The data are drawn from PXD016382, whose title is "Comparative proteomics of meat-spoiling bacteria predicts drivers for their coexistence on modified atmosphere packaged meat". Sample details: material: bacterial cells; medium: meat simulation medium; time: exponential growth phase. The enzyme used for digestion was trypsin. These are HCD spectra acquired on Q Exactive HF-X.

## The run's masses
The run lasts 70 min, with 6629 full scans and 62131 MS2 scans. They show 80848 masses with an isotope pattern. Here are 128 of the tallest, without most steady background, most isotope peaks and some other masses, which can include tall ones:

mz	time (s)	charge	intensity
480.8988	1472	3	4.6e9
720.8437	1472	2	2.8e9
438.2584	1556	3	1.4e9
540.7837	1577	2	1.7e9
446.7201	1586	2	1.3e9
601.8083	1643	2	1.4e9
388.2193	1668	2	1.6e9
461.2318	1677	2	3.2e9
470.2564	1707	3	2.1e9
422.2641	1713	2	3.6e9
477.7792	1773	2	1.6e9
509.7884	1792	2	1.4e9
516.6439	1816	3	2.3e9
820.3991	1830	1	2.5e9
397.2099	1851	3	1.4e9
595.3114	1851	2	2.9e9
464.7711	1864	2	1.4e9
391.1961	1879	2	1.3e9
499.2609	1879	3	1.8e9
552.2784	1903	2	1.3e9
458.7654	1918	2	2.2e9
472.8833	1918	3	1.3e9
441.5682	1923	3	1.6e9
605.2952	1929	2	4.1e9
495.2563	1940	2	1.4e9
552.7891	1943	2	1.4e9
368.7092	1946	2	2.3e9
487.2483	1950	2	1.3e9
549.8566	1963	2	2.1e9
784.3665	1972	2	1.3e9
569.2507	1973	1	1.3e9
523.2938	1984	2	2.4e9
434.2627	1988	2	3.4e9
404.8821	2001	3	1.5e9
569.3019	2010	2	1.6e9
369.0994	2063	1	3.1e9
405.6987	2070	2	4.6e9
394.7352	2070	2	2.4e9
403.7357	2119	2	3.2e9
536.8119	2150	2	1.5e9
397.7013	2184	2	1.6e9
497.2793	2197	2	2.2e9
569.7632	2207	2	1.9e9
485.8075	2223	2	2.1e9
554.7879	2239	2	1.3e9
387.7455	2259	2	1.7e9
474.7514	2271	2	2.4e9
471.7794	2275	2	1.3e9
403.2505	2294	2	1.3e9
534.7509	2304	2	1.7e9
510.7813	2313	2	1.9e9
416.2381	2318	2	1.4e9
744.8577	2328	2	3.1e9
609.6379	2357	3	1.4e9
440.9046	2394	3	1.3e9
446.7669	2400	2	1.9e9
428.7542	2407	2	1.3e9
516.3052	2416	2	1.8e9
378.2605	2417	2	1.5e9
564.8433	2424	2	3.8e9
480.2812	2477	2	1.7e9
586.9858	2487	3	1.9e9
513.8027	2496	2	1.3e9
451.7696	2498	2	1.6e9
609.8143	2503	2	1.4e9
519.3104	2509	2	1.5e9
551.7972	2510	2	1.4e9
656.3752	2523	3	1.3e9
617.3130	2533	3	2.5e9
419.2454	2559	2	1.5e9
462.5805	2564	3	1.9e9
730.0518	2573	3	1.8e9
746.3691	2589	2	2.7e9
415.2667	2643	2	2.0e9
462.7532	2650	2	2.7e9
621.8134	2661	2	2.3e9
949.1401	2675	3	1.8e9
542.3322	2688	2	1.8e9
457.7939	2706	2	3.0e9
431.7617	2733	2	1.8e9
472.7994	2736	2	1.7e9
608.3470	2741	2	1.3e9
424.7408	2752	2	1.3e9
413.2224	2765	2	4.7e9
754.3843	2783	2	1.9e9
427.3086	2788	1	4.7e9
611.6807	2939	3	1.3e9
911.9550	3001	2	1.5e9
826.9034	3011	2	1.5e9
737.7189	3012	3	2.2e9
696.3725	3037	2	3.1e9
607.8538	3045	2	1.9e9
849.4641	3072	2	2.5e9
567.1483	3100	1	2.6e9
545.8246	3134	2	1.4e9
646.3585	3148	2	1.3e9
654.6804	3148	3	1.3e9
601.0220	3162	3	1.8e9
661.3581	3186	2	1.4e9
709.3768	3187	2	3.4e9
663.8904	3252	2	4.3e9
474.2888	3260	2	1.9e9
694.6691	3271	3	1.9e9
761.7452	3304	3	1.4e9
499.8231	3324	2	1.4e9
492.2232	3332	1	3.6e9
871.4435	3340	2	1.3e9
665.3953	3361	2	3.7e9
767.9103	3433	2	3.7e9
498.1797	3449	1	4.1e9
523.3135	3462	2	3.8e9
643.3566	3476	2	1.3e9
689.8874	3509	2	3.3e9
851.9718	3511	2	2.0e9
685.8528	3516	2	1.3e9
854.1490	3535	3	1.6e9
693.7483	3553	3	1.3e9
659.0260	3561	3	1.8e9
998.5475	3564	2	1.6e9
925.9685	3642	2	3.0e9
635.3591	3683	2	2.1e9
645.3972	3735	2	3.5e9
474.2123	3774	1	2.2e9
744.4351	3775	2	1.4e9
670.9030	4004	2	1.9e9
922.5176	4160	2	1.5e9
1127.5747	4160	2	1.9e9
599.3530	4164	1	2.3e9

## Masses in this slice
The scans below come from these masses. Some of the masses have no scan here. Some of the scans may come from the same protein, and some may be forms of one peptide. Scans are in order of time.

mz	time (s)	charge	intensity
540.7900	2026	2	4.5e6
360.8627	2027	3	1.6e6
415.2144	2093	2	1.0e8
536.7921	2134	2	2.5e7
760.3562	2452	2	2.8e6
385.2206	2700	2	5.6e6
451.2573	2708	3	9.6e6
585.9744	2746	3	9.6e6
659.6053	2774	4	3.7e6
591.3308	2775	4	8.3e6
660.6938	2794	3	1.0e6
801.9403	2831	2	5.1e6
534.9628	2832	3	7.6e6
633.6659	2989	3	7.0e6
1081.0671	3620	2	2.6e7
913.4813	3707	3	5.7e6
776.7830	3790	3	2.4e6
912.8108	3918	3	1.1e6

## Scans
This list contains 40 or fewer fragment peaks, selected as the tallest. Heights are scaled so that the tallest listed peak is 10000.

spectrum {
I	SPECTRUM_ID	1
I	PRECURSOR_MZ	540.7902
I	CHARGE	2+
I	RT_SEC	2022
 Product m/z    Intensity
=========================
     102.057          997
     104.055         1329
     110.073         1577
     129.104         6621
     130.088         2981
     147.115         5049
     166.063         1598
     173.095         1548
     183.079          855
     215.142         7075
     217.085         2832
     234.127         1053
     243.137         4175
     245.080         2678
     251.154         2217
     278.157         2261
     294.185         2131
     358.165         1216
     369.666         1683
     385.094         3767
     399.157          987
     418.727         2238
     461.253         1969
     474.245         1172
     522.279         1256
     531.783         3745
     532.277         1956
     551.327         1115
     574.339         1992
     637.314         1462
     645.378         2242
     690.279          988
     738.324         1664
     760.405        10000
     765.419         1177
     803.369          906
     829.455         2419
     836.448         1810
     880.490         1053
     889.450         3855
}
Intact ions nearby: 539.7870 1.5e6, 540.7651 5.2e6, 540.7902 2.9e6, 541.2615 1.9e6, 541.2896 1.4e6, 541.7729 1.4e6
Assignment: EADTLKEFK
Chance of being right: 99%
Protein: ABC transporter ATP-binding protein (RAK27_16600, A0AAW9K380)
Explained peaks:
| m/z | ion |
|---|---|
| 102.057 | a1 |
| 130.088 | y1-NH3 |
| 147.115 | y1 |
| 173.095 | a2 |
| 183.079 | b2-H2O |
| 294.185 | y2 |
| 399.157 | b4-H2O |
| 531.783 | p-H2O^2 |
| 532.277 | p-NH3^2 |
| 551.327 | y4 |
| 880.490 | y7 |

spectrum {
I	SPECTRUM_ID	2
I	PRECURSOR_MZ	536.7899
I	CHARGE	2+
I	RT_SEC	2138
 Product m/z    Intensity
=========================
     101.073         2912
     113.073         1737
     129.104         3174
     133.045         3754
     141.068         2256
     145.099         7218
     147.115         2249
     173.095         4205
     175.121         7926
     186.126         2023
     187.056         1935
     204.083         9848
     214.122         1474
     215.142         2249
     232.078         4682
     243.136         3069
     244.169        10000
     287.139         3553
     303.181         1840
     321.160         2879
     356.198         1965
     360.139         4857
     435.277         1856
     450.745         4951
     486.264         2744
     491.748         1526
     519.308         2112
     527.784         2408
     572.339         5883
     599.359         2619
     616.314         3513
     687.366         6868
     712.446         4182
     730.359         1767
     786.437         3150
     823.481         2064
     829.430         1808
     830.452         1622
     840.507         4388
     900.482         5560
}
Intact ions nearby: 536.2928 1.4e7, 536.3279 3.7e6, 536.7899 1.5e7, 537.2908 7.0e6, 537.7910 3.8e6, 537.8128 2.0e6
Assignment: TANVDHFIR
Chance of being right: 99%
Protein: ABC transporter ATP-binding protein (RAK27_16600, A0AAW9K380)
Explained peaks:
| m/z | ion |
|---|---|
| 145.099 | a2 |
| 173.095 | b2 |
| 175.121 | y1 |
| 287.139 | b3 |
| 435.277 | y3 |
| 450.745 | y7^2 |
| 486.264 | y8^2 |
| 527.784 | p-H2O^2 |
| 572.339 | y4 |
| 687.366 | y5 |
| 786.437 | y6 |
| 900.482 | y7 |
Probably co-isolated: C[Carbamidomethyl]AQLQNLPK, 2+, precursor 536.29. Ions: y1 147.115, b2 232.078, y2 244.169, b3 360.139, y5 599.359, y6 712.446, y7 840.507

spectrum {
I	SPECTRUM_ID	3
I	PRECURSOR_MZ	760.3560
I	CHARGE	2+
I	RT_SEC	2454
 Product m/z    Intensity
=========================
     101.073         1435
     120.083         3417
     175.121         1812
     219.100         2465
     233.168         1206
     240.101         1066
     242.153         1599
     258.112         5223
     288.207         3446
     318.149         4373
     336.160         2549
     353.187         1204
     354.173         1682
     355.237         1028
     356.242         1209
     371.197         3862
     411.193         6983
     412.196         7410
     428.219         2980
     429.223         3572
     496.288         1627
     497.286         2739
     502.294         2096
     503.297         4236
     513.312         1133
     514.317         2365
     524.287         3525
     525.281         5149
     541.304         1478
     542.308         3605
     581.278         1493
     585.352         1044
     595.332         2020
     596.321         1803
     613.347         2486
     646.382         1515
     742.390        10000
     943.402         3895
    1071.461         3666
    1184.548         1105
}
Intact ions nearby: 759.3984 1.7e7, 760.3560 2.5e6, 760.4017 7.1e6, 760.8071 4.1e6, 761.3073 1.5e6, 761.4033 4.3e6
Assignment: unidentified

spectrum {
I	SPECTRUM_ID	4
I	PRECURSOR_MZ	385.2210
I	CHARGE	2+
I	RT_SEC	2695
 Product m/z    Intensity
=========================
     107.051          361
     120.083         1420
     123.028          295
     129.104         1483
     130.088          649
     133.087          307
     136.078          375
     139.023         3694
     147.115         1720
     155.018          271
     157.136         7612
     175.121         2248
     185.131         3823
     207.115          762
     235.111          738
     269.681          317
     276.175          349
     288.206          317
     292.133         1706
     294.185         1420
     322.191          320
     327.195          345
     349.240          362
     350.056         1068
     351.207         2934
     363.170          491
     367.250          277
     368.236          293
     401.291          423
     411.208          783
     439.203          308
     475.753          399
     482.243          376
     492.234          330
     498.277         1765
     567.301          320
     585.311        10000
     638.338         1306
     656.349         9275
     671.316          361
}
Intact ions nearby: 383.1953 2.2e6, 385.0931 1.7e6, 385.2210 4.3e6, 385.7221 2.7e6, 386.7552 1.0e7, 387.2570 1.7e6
Assignment: LASFGFK
Chance of being right: 99%
Protein: ABC transporter ATP-binding protein (RAK27_16600, A0AAW9K380)
Explained peaks:
| m/z | ion |
|---|---|
| 120.083 | imm F |
| 129.104 | y1-H2O |
| 130.088 | y1-NH3 |
| 147.115 | y1 |
| 157.136 | a2 |
| 185.131 | b2 |
| 207.115 | int. SF-CO |
| 235.111 | int. SF |
| 276.175 | y2-H2O |
| 292.133 | int. SFG |
| 294.185 | y2 |
| 351.207 | y3 |
| 363.170 | int. ASFG |
| 439.203 | int. SFGF |
| 498.277 | y4 |
| 567.301 | y5-H2O |
| 585.311 | y5 |
| 638.338 | y6-H2O |
| 656.349 | y6 |

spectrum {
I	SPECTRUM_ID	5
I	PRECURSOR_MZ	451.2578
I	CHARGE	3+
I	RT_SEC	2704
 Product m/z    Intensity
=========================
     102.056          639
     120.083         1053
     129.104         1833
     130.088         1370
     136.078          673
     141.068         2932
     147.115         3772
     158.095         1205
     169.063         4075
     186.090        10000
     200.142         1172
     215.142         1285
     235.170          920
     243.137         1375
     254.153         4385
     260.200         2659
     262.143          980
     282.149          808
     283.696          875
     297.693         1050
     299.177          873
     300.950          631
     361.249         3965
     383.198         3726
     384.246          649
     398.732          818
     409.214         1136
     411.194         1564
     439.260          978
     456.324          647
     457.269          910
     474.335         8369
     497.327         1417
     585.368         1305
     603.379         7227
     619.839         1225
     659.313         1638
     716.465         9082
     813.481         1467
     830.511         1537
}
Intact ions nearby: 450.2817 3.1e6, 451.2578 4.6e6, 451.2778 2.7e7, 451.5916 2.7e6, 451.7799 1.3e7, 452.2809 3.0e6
Assignment: INRLPVSYFDK
Chance of being right: 99%
Protein: ABC transporter ATP-binding protein (RAK27_16600, A0AAW9K380)
Explained peaks:
| m/z | ion |
|---|---|
| 120.083 | imm F |
| 129.104 | y1-H2O |
| 130.088 | y1-NH3 |
| 136.078 | imm Y |
| 147.115 | y1 |
| 200.142 | a2 |
| 262.143 | y2 |
| 297.693 | b5^2 |
| 409.214 | y3 |
| 497.327 | b4 |
| 619.839 | y10^2 |
| 659.313 | y5 |

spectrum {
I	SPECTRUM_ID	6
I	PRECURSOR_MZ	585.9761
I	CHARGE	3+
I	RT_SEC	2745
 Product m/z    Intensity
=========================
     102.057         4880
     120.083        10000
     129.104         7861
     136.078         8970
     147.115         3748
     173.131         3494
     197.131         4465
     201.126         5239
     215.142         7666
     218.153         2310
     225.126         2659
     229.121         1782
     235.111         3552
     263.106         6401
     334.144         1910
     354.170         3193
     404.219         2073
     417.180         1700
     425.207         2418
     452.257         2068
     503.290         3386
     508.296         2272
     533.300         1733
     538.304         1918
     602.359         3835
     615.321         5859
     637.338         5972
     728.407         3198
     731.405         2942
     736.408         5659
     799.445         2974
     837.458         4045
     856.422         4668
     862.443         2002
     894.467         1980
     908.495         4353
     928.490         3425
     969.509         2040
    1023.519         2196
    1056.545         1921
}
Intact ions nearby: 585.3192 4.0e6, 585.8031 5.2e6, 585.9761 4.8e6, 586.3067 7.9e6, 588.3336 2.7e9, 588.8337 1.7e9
Assignment: FGKLDATEYEVVDAAK
Chance of being right: 99%
Protein: ABC transporter ATP-binding protein (RAK27_16600, A0AAW9K380)
Explained peaks:
| m/z | ion |
|---|---|
| 102.057 | imm E |
| 120.083 | imm F |
| 129.104 | y1-H2O |
| 136.078 | imm Y |
| 147.115 | y1 |
| 201.126 | y2-NH3 |
| 218.153 | y2 |
| 404.219 | y4 |
| 503.290 | y5 |
| 602.359 | y6 |
| 615.321 | b6-NH3 |
| 731.405 | y7 |
| 862.443 | b8 |
| 894.467 | y8 |
| 1023.519 | y9 |
Probably co-isolated: FDATVEVAYR, 2+, precursor 585.80. Ions: b2 263.106, b3 334.144, y4 508.296, y5 637.338, y6 736.408, y7 837.458, y8 908.495

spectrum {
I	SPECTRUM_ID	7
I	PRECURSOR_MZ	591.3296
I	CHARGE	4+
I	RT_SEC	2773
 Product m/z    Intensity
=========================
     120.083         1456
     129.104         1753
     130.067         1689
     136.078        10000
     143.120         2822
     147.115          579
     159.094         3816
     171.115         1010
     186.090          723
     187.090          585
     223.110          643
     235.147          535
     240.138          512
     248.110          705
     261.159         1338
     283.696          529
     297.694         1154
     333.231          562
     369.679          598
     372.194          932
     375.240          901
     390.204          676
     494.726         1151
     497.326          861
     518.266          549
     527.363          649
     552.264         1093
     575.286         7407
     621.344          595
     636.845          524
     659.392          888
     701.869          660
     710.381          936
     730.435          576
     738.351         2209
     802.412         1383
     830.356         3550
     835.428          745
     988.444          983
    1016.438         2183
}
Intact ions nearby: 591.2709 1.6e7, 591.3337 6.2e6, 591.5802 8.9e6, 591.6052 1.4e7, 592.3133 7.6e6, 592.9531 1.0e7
Assignment: INRLPVSYFDKNQQGNILSR
Chance of being right: 90%
Protein: ABC transporter ATP-binding protein (RAK27_16600, A0AAW9K380)
Explained peaks:
| m/z | ion |
|---|---|
| 120.083 | imm F |
| 136.078 | imm Y |
| 297.694 | b5^2 |
| 375.240 | y3 |
| 497.326 | b4 |
| 636.845 | y11^2 |
| 659.392 | y6 |
| 701.869 | y12-NH3^2 |
| 710.381 | y12^2 |
| 835.428 | y14^2 |
Probably co-isolated: EGVFHYDWYGQENK, 3+, precursor 591.27. Ions: y1 147.115, y2 261.159, y3 390.204, y4 518.266, y5 575.286, y6 738.351

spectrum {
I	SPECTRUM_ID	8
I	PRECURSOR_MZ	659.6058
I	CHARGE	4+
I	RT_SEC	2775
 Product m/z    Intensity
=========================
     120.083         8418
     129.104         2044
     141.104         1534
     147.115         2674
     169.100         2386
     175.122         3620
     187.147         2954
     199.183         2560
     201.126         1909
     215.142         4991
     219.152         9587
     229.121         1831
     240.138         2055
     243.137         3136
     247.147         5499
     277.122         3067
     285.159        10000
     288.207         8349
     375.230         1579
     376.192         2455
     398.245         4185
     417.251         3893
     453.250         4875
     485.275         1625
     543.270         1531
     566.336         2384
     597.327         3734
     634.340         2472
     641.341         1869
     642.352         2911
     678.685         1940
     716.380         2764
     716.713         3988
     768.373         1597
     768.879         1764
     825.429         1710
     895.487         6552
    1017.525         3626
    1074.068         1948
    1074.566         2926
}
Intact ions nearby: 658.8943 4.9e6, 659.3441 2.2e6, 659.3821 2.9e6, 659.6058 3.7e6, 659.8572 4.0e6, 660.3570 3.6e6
Assignment: VFEILDEPEEKPDQVQRPLPEK
Chance of being right: 90%
Protein: ABC transporter ATP-binding protein (RAK27_16600, A0AAW9K380)
Explained peaks:
| m/z | ion |
|---|---|
| 120.083 | imm F |
| 129.104 | y1-H2O |
| 147.115 | y1 |
| 219.152 | a2 |
| 247.147 | b2 |
| 376.192 | b3 |
| 597.327 | y15^3 |
| 678.685 | y17^3 |
| 716.380 | y18^3 |
| 716.713 | y18^3 isotope |
| 895.487 | y15^2 |
| 1017.525 | y17^2 |
| 1074.068 | y18^2 |
| 1074.566 | y18^2 isotope |

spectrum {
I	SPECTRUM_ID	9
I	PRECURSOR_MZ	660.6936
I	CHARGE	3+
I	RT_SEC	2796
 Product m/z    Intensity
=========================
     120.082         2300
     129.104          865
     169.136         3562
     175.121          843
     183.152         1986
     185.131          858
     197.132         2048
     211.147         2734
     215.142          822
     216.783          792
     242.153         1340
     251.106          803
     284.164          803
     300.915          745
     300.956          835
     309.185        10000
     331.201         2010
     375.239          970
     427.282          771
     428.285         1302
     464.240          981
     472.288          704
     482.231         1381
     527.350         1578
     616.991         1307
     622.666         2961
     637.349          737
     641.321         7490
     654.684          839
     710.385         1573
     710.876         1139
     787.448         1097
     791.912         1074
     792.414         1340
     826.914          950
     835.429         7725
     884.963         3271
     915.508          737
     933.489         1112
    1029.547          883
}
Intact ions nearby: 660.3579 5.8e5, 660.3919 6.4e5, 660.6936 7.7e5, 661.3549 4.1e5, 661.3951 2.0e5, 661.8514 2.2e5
Assignment: LPVSYFDKNQQGNILSR with an M+1 precursor
Chance of being right: 99%
Protein: ABC transporter ATP-binding protein (RAK27_16600, A0AAW9K380)
Explained peaks:
| m/z | ion |
|---|---|
| 120.082 | imm F |
| 175.121 | y1 |
| 183.152 | a2 |
| 211.147 | b2 |
| 284.164 | int. PVS |
| 375.239 | y3 |
| 622.666 | y16^3 |
| 654.684 | p-NH3^3 |
| 710.385 | y12^2 |
| 787.448 | y7 |
| 791.912 | y13^2 |
| 792.414 | y13^2 isotope |
| 826.914 | y14-NH3^2 |
| 835.429 | y14^2 |
| 884.963 | y15^2 |
| 915.508 | y8 |
| 933.489 | y16^2 |
| 1029.547 | y9 |

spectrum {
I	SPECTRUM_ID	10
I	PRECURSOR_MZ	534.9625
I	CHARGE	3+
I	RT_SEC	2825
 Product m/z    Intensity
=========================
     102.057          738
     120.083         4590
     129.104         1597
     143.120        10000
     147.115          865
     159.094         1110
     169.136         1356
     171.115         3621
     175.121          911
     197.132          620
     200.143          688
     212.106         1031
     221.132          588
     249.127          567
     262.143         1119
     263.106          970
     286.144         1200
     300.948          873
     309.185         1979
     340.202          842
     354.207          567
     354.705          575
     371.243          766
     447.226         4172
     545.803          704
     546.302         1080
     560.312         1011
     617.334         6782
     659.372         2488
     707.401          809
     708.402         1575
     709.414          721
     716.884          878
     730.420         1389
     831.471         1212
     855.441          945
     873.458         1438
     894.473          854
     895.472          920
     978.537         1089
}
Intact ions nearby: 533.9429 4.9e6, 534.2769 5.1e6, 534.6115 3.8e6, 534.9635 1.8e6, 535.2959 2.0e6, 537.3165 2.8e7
Assignment: GIDPNKFTIGIGQDK
Chance of being right: 99%
Protein: Hydroxymethylglutaryl-CoA synthase (RAK27_11100, A0AAW9K688)
Explained peaks:
| m/z | ion |
|---|---|
| 120.083 | imm F |
| 129.104 | y1-H2O |
| 143.120 | a2 |
| 147.115 | y1 |
| 171.115 | b2 |
| 212.106 | int. PN |
| 221.132 | int. FT-CO |
| 249.127 | int. FT |
| 262.143 | y2 |
| 286.144 | b3 |
| 340.202 | int. PNK |
| 447.226 | y4 |
| 560.312 | y5 |
| 617.334 | y6 |
| 659.372 | y12^2 |
| 716.884 | y13^2 |
| 730.420 | y7 |
| 831.471 | y8 |
| 855.441 | b8-H2O |
| 873.458 | b8 |
| 978.537 | y9 |

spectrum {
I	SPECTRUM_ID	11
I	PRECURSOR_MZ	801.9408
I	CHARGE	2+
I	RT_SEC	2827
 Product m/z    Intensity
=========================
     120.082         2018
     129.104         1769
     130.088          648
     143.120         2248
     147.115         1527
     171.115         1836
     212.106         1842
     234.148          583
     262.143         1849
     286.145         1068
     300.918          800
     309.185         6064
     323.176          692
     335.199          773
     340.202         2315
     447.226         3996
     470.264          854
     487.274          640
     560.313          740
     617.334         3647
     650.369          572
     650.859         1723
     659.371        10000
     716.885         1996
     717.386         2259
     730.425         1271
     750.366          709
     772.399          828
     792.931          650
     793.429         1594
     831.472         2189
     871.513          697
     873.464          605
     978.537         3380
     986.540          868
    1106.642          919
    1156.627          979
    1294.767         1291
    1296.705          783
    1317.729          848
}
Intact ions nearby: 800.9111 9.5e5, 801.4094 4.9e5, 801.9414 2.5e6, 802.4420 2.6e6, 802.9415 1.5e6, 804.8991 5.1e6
The same neutral mass as scan 10, at another charge and at about the same time. Recurring here: scan 10's y4, y5, y6, y7, y8, y9, y12^2 and y13^2.
Assignment: GIDPNKFTIGIGQDK
Chance of being right: 99%
Protein: Hydroxymethylglutaryl-CoA synthase (RAK27_11100, A0AAW9K688)
Explained peaks:
| m/z | ion |
|---|---|
| 120.082 | imm F |
| 129.104 | y1-H2O |
| 130.088 | y1-NH3 |
| 143.120 | a2 |
| 147.115 | y1 |
| 171.115 | b2 |
| 212.106 | int. PN |
| 262.143 | y2 |
| 286.145 | b3 |
| 340.202 | int. PNK |
| 447.226 | y4 |
| 487.274 | int. PNKF |
| 560.313 | y5 |
| 617.334 | y6 |
| 650.369 | y12-H2O^2 |
| 650.859 | y12-NH3^2 |
| 659.371 | y12^2 |
| 716.885 | y13^2 |
| 717.386 | y13^2 isotope |
| 730.425 | y7 |
| 772.399 | b7 |
| 792.931 | p-H2O^2 |
| 793.429 | p-NH3^2 |
| 831.472 | y8 |
| 873.464 | b8 |
| 978.537 | y9 |
| 986.540 | b9 |
| 1106.642 | y10 |
| 1317.729 | y12 |

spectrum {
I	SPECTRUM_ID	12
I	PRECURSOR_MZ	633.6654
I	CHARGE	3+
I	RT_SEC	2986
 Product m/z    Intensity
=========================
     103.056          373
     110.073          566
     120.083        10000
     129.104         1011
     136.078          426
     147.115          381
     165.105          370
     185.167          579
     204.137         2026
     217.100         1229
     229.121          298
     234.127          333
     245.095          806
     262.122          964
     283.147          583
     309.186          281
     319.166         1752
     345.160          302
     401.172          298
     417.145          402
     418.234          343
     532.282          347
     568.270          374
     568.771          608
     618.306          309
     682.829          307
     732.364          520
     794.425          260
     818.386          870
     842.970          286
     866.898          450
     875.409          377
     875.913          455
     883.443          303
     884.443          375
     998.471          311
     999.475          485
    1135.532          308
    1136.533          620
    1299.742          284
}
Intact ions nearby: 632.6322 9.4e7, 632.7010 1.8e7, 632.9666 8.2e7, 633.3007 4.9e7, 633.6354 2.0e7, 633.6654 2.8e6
Assignment: FYDVDQGAIKIDGIDTK with an M+1 precursor
Chance of being right: 30%
Protein: ABC transporter ATP-binding protein (RAK27_16600, A0AAW9K380), if the peptide is right
Explained peaks:
| m/z | ion |
|---|---|
| 120.083 | imm F |
| 136.078 | imm Y |
| 147.115 | y1 |
| 283.147 | a2 |
| 794.425 | y15^2 |

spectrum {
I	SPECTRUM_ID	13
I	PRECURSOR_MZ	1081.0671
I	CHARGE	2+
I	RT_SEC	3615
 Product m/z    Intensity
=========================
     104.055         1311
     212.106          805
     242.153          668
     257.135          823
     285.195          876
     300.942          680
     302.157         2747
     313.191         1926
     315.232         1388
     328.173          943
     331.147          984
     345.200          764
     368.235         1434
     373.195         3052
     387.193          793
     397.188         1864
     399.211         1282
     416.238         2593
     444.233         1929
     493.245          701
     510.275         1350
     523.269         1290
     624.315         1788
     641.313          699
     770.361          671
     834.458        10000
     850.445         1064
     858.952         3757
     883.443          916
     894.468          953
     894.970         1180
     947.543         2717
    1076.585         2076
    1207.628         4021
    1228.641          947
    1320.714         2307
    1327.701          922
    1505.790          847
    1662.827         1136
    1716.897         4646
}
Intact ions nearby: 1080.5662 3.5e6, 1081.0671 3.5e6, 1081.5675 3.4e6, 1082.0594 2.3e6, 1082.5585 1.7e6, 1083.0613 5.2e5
Assignment: GLMAAPNGQIMELPITSNFR with an M+1 precursor
Chance of being right: 90%
Protein: DNA-directed RNA polymerase subunit beta' (rpoC, A0AAW9JXY1)
Explained peaks:
| m/z | ion |
|---|---|
| 104.055 | imm M |
| 212.106 | int. PN |
| 242.153 | int. QI |
| 302.157 | b3 |
| 345.200 | a4 |
| 373.195 | b4 |
| 397.188 | int. PNGQ |
| 416.238 | a5 |
| 444.233 | b5 |
| 510.275 | int. PNGQI |
| 523.269 | y4 |
| 624.315 | y5 |
| 641.313 | int. PNGQIM |
| 834.458 | y7 |
| 850.445 | y15-NH3^2 |
| 858.952 | y15^2 |
| 894.468 | y16^2 |
| 894.970 | y16^2 isotope |
| 947.543 | y8 |
| 1076.585 | y9 |
| 1207.628 | y10 |
| 1320.714 | y11 |
| 1505.790 | y13 |
| 1716.897 | y15 |

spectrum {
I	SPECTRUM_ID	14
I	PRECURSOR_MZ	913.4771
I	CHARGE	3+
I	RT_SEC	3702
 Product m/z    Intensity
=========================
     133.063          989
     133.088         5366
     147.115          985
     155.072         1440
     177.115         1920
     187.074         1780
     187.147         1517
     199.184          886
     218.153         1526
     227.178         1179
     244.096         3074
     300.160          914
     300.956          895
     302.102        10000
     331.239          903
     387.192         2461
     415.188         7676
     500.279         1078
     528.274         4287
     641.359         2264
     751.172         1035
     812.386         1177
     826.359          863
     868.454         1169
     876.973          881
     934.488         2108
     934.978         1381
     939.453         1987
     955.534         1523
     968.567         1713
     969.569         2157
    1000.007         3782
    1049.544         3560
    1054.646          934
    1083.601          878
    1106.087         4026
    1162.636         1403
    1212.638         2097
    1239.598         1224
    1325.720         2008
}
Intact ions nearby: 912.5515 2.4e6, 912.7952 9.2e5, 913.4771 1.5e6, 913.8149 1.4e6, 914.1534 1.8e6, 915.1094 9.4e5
Assignment: DADLILVMDQGEIIEQGTHESLLAK
Chance of being right: 90%
Protein: ABC transporter ATP-binding protein (RAK27_16600, A0AAW9K380)
Explained peaks:
| m/z | ion |
|---|---|
| 147.115 | y1 |
| 187.074 | b2 |
| 199.184 | int. LI-CO |
| 218.153 | y2 |
| 227.178 | int. LI |
| 244.096 | int. DQ |
| 300.160 | int. ADL |
| 302.102 | b3 |
| 331.239 | y3 |
| 387.192 | a4 |
| 415.188 | b4 |
| 500.279 | a5 |
| 528.274 | b5 |
| 641.359 | b6 |
| 868.454 | y16-NH3^2 |
| 876.973 | y16^2 |
| 934.488 | y17^2 |
| 955.534 | y9 |
| 1000.007 | y18^2 |
| 1049.544 | y19^2 |
| 1083.601 | y10 |
| 1106.087 | y20^2 |
| 1162.636 | y21^2 |
| 1212.638 | y11 |
| 1325.720 | y12 |

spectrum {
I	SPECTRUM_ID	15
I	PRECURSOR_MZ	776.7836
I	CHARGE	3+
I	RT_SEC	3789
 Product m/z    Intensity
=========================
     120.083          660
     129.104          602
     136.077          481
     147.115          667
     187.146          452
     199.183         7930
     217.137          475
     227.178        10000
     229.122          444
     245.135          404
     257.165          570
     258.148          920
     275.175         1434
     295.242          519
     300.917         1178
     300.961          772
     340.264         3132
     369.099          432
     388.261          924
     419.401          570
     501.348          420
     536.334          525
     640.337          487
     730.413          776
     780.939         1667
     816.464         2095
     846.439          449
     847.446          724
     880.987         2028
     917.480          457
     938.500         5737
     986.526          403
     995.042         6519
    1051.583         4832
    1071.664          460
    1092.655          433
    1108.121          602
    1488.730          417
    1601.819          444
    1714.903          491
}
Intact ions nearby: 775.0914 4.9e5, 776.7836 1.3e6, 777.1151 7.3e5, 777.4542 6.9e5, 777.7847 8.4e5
Assignment: ILILDEATSSVDTRLEALIQK
Chance of being right: 99%
Protein: ABC transporter ATP-binding protein (RAK27_16600, A0AAW9K380)
Explained peaks:
| m/z | ion |
|---|---|
| 129.104 | y1-H2O |
| 147.115 | y1 |
| 199.183 | a2 |
| 227.178 | b2 |
| 229.122 | int. LD |
| 257.165 | y2-H2O |
| 258.148 | y2-NH3 |
| 275.175 | y2 |
| 340.264 | b3 |
| 388.261 | y3 |
| 501.348 | y4 |
| 536.334 | y9^2 |
| 730.413 | y13^2 |
| 780.939 | y14^2 |
| 816.464 | y15^2 |
| 880.987 | y16^2 |
| 938.500 | y17^2 |
| 986.526 | y18-NH3^2 |
| 995.042 | y18^2 |
| 1051.583 | y19^2 |
| 1071.664 | y9 |
| 1108.121 | y20^2 |

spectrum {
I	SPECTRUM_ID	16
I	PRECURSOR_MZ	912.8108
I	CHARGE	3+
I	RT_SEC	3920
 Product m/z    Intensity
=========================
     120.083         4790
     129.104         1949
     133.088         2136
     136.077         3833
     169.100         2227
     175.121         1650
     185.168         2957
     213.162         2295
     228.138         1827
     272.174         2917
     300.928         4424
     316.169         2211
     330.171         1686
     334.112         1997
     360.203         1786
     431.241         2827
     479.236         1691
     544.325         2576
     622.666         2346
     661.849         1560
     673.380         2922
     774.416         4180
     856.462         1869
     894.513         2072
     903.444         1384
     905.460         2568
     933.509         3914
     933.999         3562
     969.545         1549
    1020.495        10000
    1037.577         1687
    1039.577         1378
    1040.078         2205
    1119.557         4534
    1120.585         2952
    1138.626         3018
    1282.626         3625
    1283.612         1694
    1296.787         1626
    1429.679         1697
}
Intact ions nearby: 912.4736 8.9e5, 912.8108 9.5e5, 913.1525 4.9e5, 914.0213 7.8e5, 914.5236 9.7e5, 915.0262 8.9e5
Assignment: IGIDKLSFYTPAFYVDMTELANAR with an M+1 precursor
Chance of being right: 99%
Protein: Hydroxymethylglutaryl-CoA synthase (RAK27_11100, A0AAW9K688)
Explained peaks:
| m/z | ion |
|---|---|
| 120.083 | imm F |
| 136.077 | imm Y |
| 169.100 | int. PA |
| 175.121 | y1 |
| 316.169 | int. PAF |
| 360.203 | y3 |
| 431.241 | y4 |
| 479.236 | int. PAFY |
| 544.325 | y5 |
| 774.416 | y7 |
| 905.460 | y8 |
| 1020.495 | y9 |
| 1037.577 | b9 |
| 1119.557 | y10 |
| 1138.626 | b10 |
| 1282.626 | y11 |

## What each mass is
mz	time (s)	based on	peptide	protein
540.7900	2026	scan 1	EADTLKEFK	ABC transporter ATP-binding protein (A0AAW9K380)
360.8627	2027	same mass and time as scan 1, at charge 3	EADTLKEFK	ABC transporter ATP-binding protein (A0AAW9K380)
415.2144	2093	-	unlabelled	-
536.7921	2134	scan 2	TANVDHFIR	ABC transporter ATP-binding protein (A0AAW9K380)
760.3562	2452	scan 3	unlabelled	-
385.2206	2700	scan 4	LASFGFK	ABC transporter ATP-binding protein (A0AAW9K380)
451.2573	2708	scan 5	INRLPVSYFDK	ABC transporter ATP-binding protein (A0AAW9K380)
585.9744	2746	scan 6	FGKLDATEYEVVDAAK	ABC transporter ATP-binding protein (A0AAW9K380)
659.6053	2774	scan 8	VFEILDEPEEKPDQVQRPLPEK	ABC transporter ATP-binding protein (A0AAW9K380)
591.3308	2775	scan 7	INRLPVSYFDKNQQGNILSR	ABC transporter ATP-binding protein (A0AAW9K380)
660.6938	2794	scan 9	LPVSYFDKNQQGNILSR with an M+1 precursor	ABC transporter ATP-binding protein (A0AAW9K380)
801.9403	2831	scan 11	GIDPNKFTIGIGQDK	Hydroxymethylglutaryl-CoA synthase (A0AAW9K688)
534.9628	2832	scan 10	GIDPNKFTIGIGQDK	Hydroxymethylglutaryl-CoA synthase (A0AAW9K688)
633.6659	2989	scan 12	FYDVDQGAIKIDGIDTK with an M+1 precursor (only a guess)	ABC transporter ATP-binding protein (A0AAW9K380), if the peptide is right
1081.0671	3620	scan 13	GLMAAPNGQIMELPITSNFR with an M+1 precursor	rpoC
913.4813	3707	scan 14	DADLILVMDQGEIIEQGTHESLLAK	ABC transporter ATP-binding protein (A0AAW9K380)
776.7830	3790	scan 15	ILILDEATSSVDTRLEALIQK	ABC transporter ATP-binding protein (A0AAW9K380)
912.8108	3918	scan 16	IGIDKLSFYTPAFYVDMTELANAR with an M+1 precursor	Hydroxymethylglutaryl-CoA synthase (A0AAW9K688)

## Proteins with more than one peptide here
- Scans 1, 2, 4, 5, 6, 7, 8, 9, 14 and 15: 10 peptides of ABC transporter ATP-binding protein (RAK27_16600, A0AAW9K380). These scans cover residues 115-134, 230-238, 244-250, 325-346, 447-471, 508-528 and 551-575 of its 592 residues. Scan 12 may belong here too.
- Scans 10, 11 and 16: 2 peptides of Hydroxymethylglutaryl-CoA synthase (RAK27_11100, A0AAW9K688). These scans cover residues 3-41 of its 390 residues.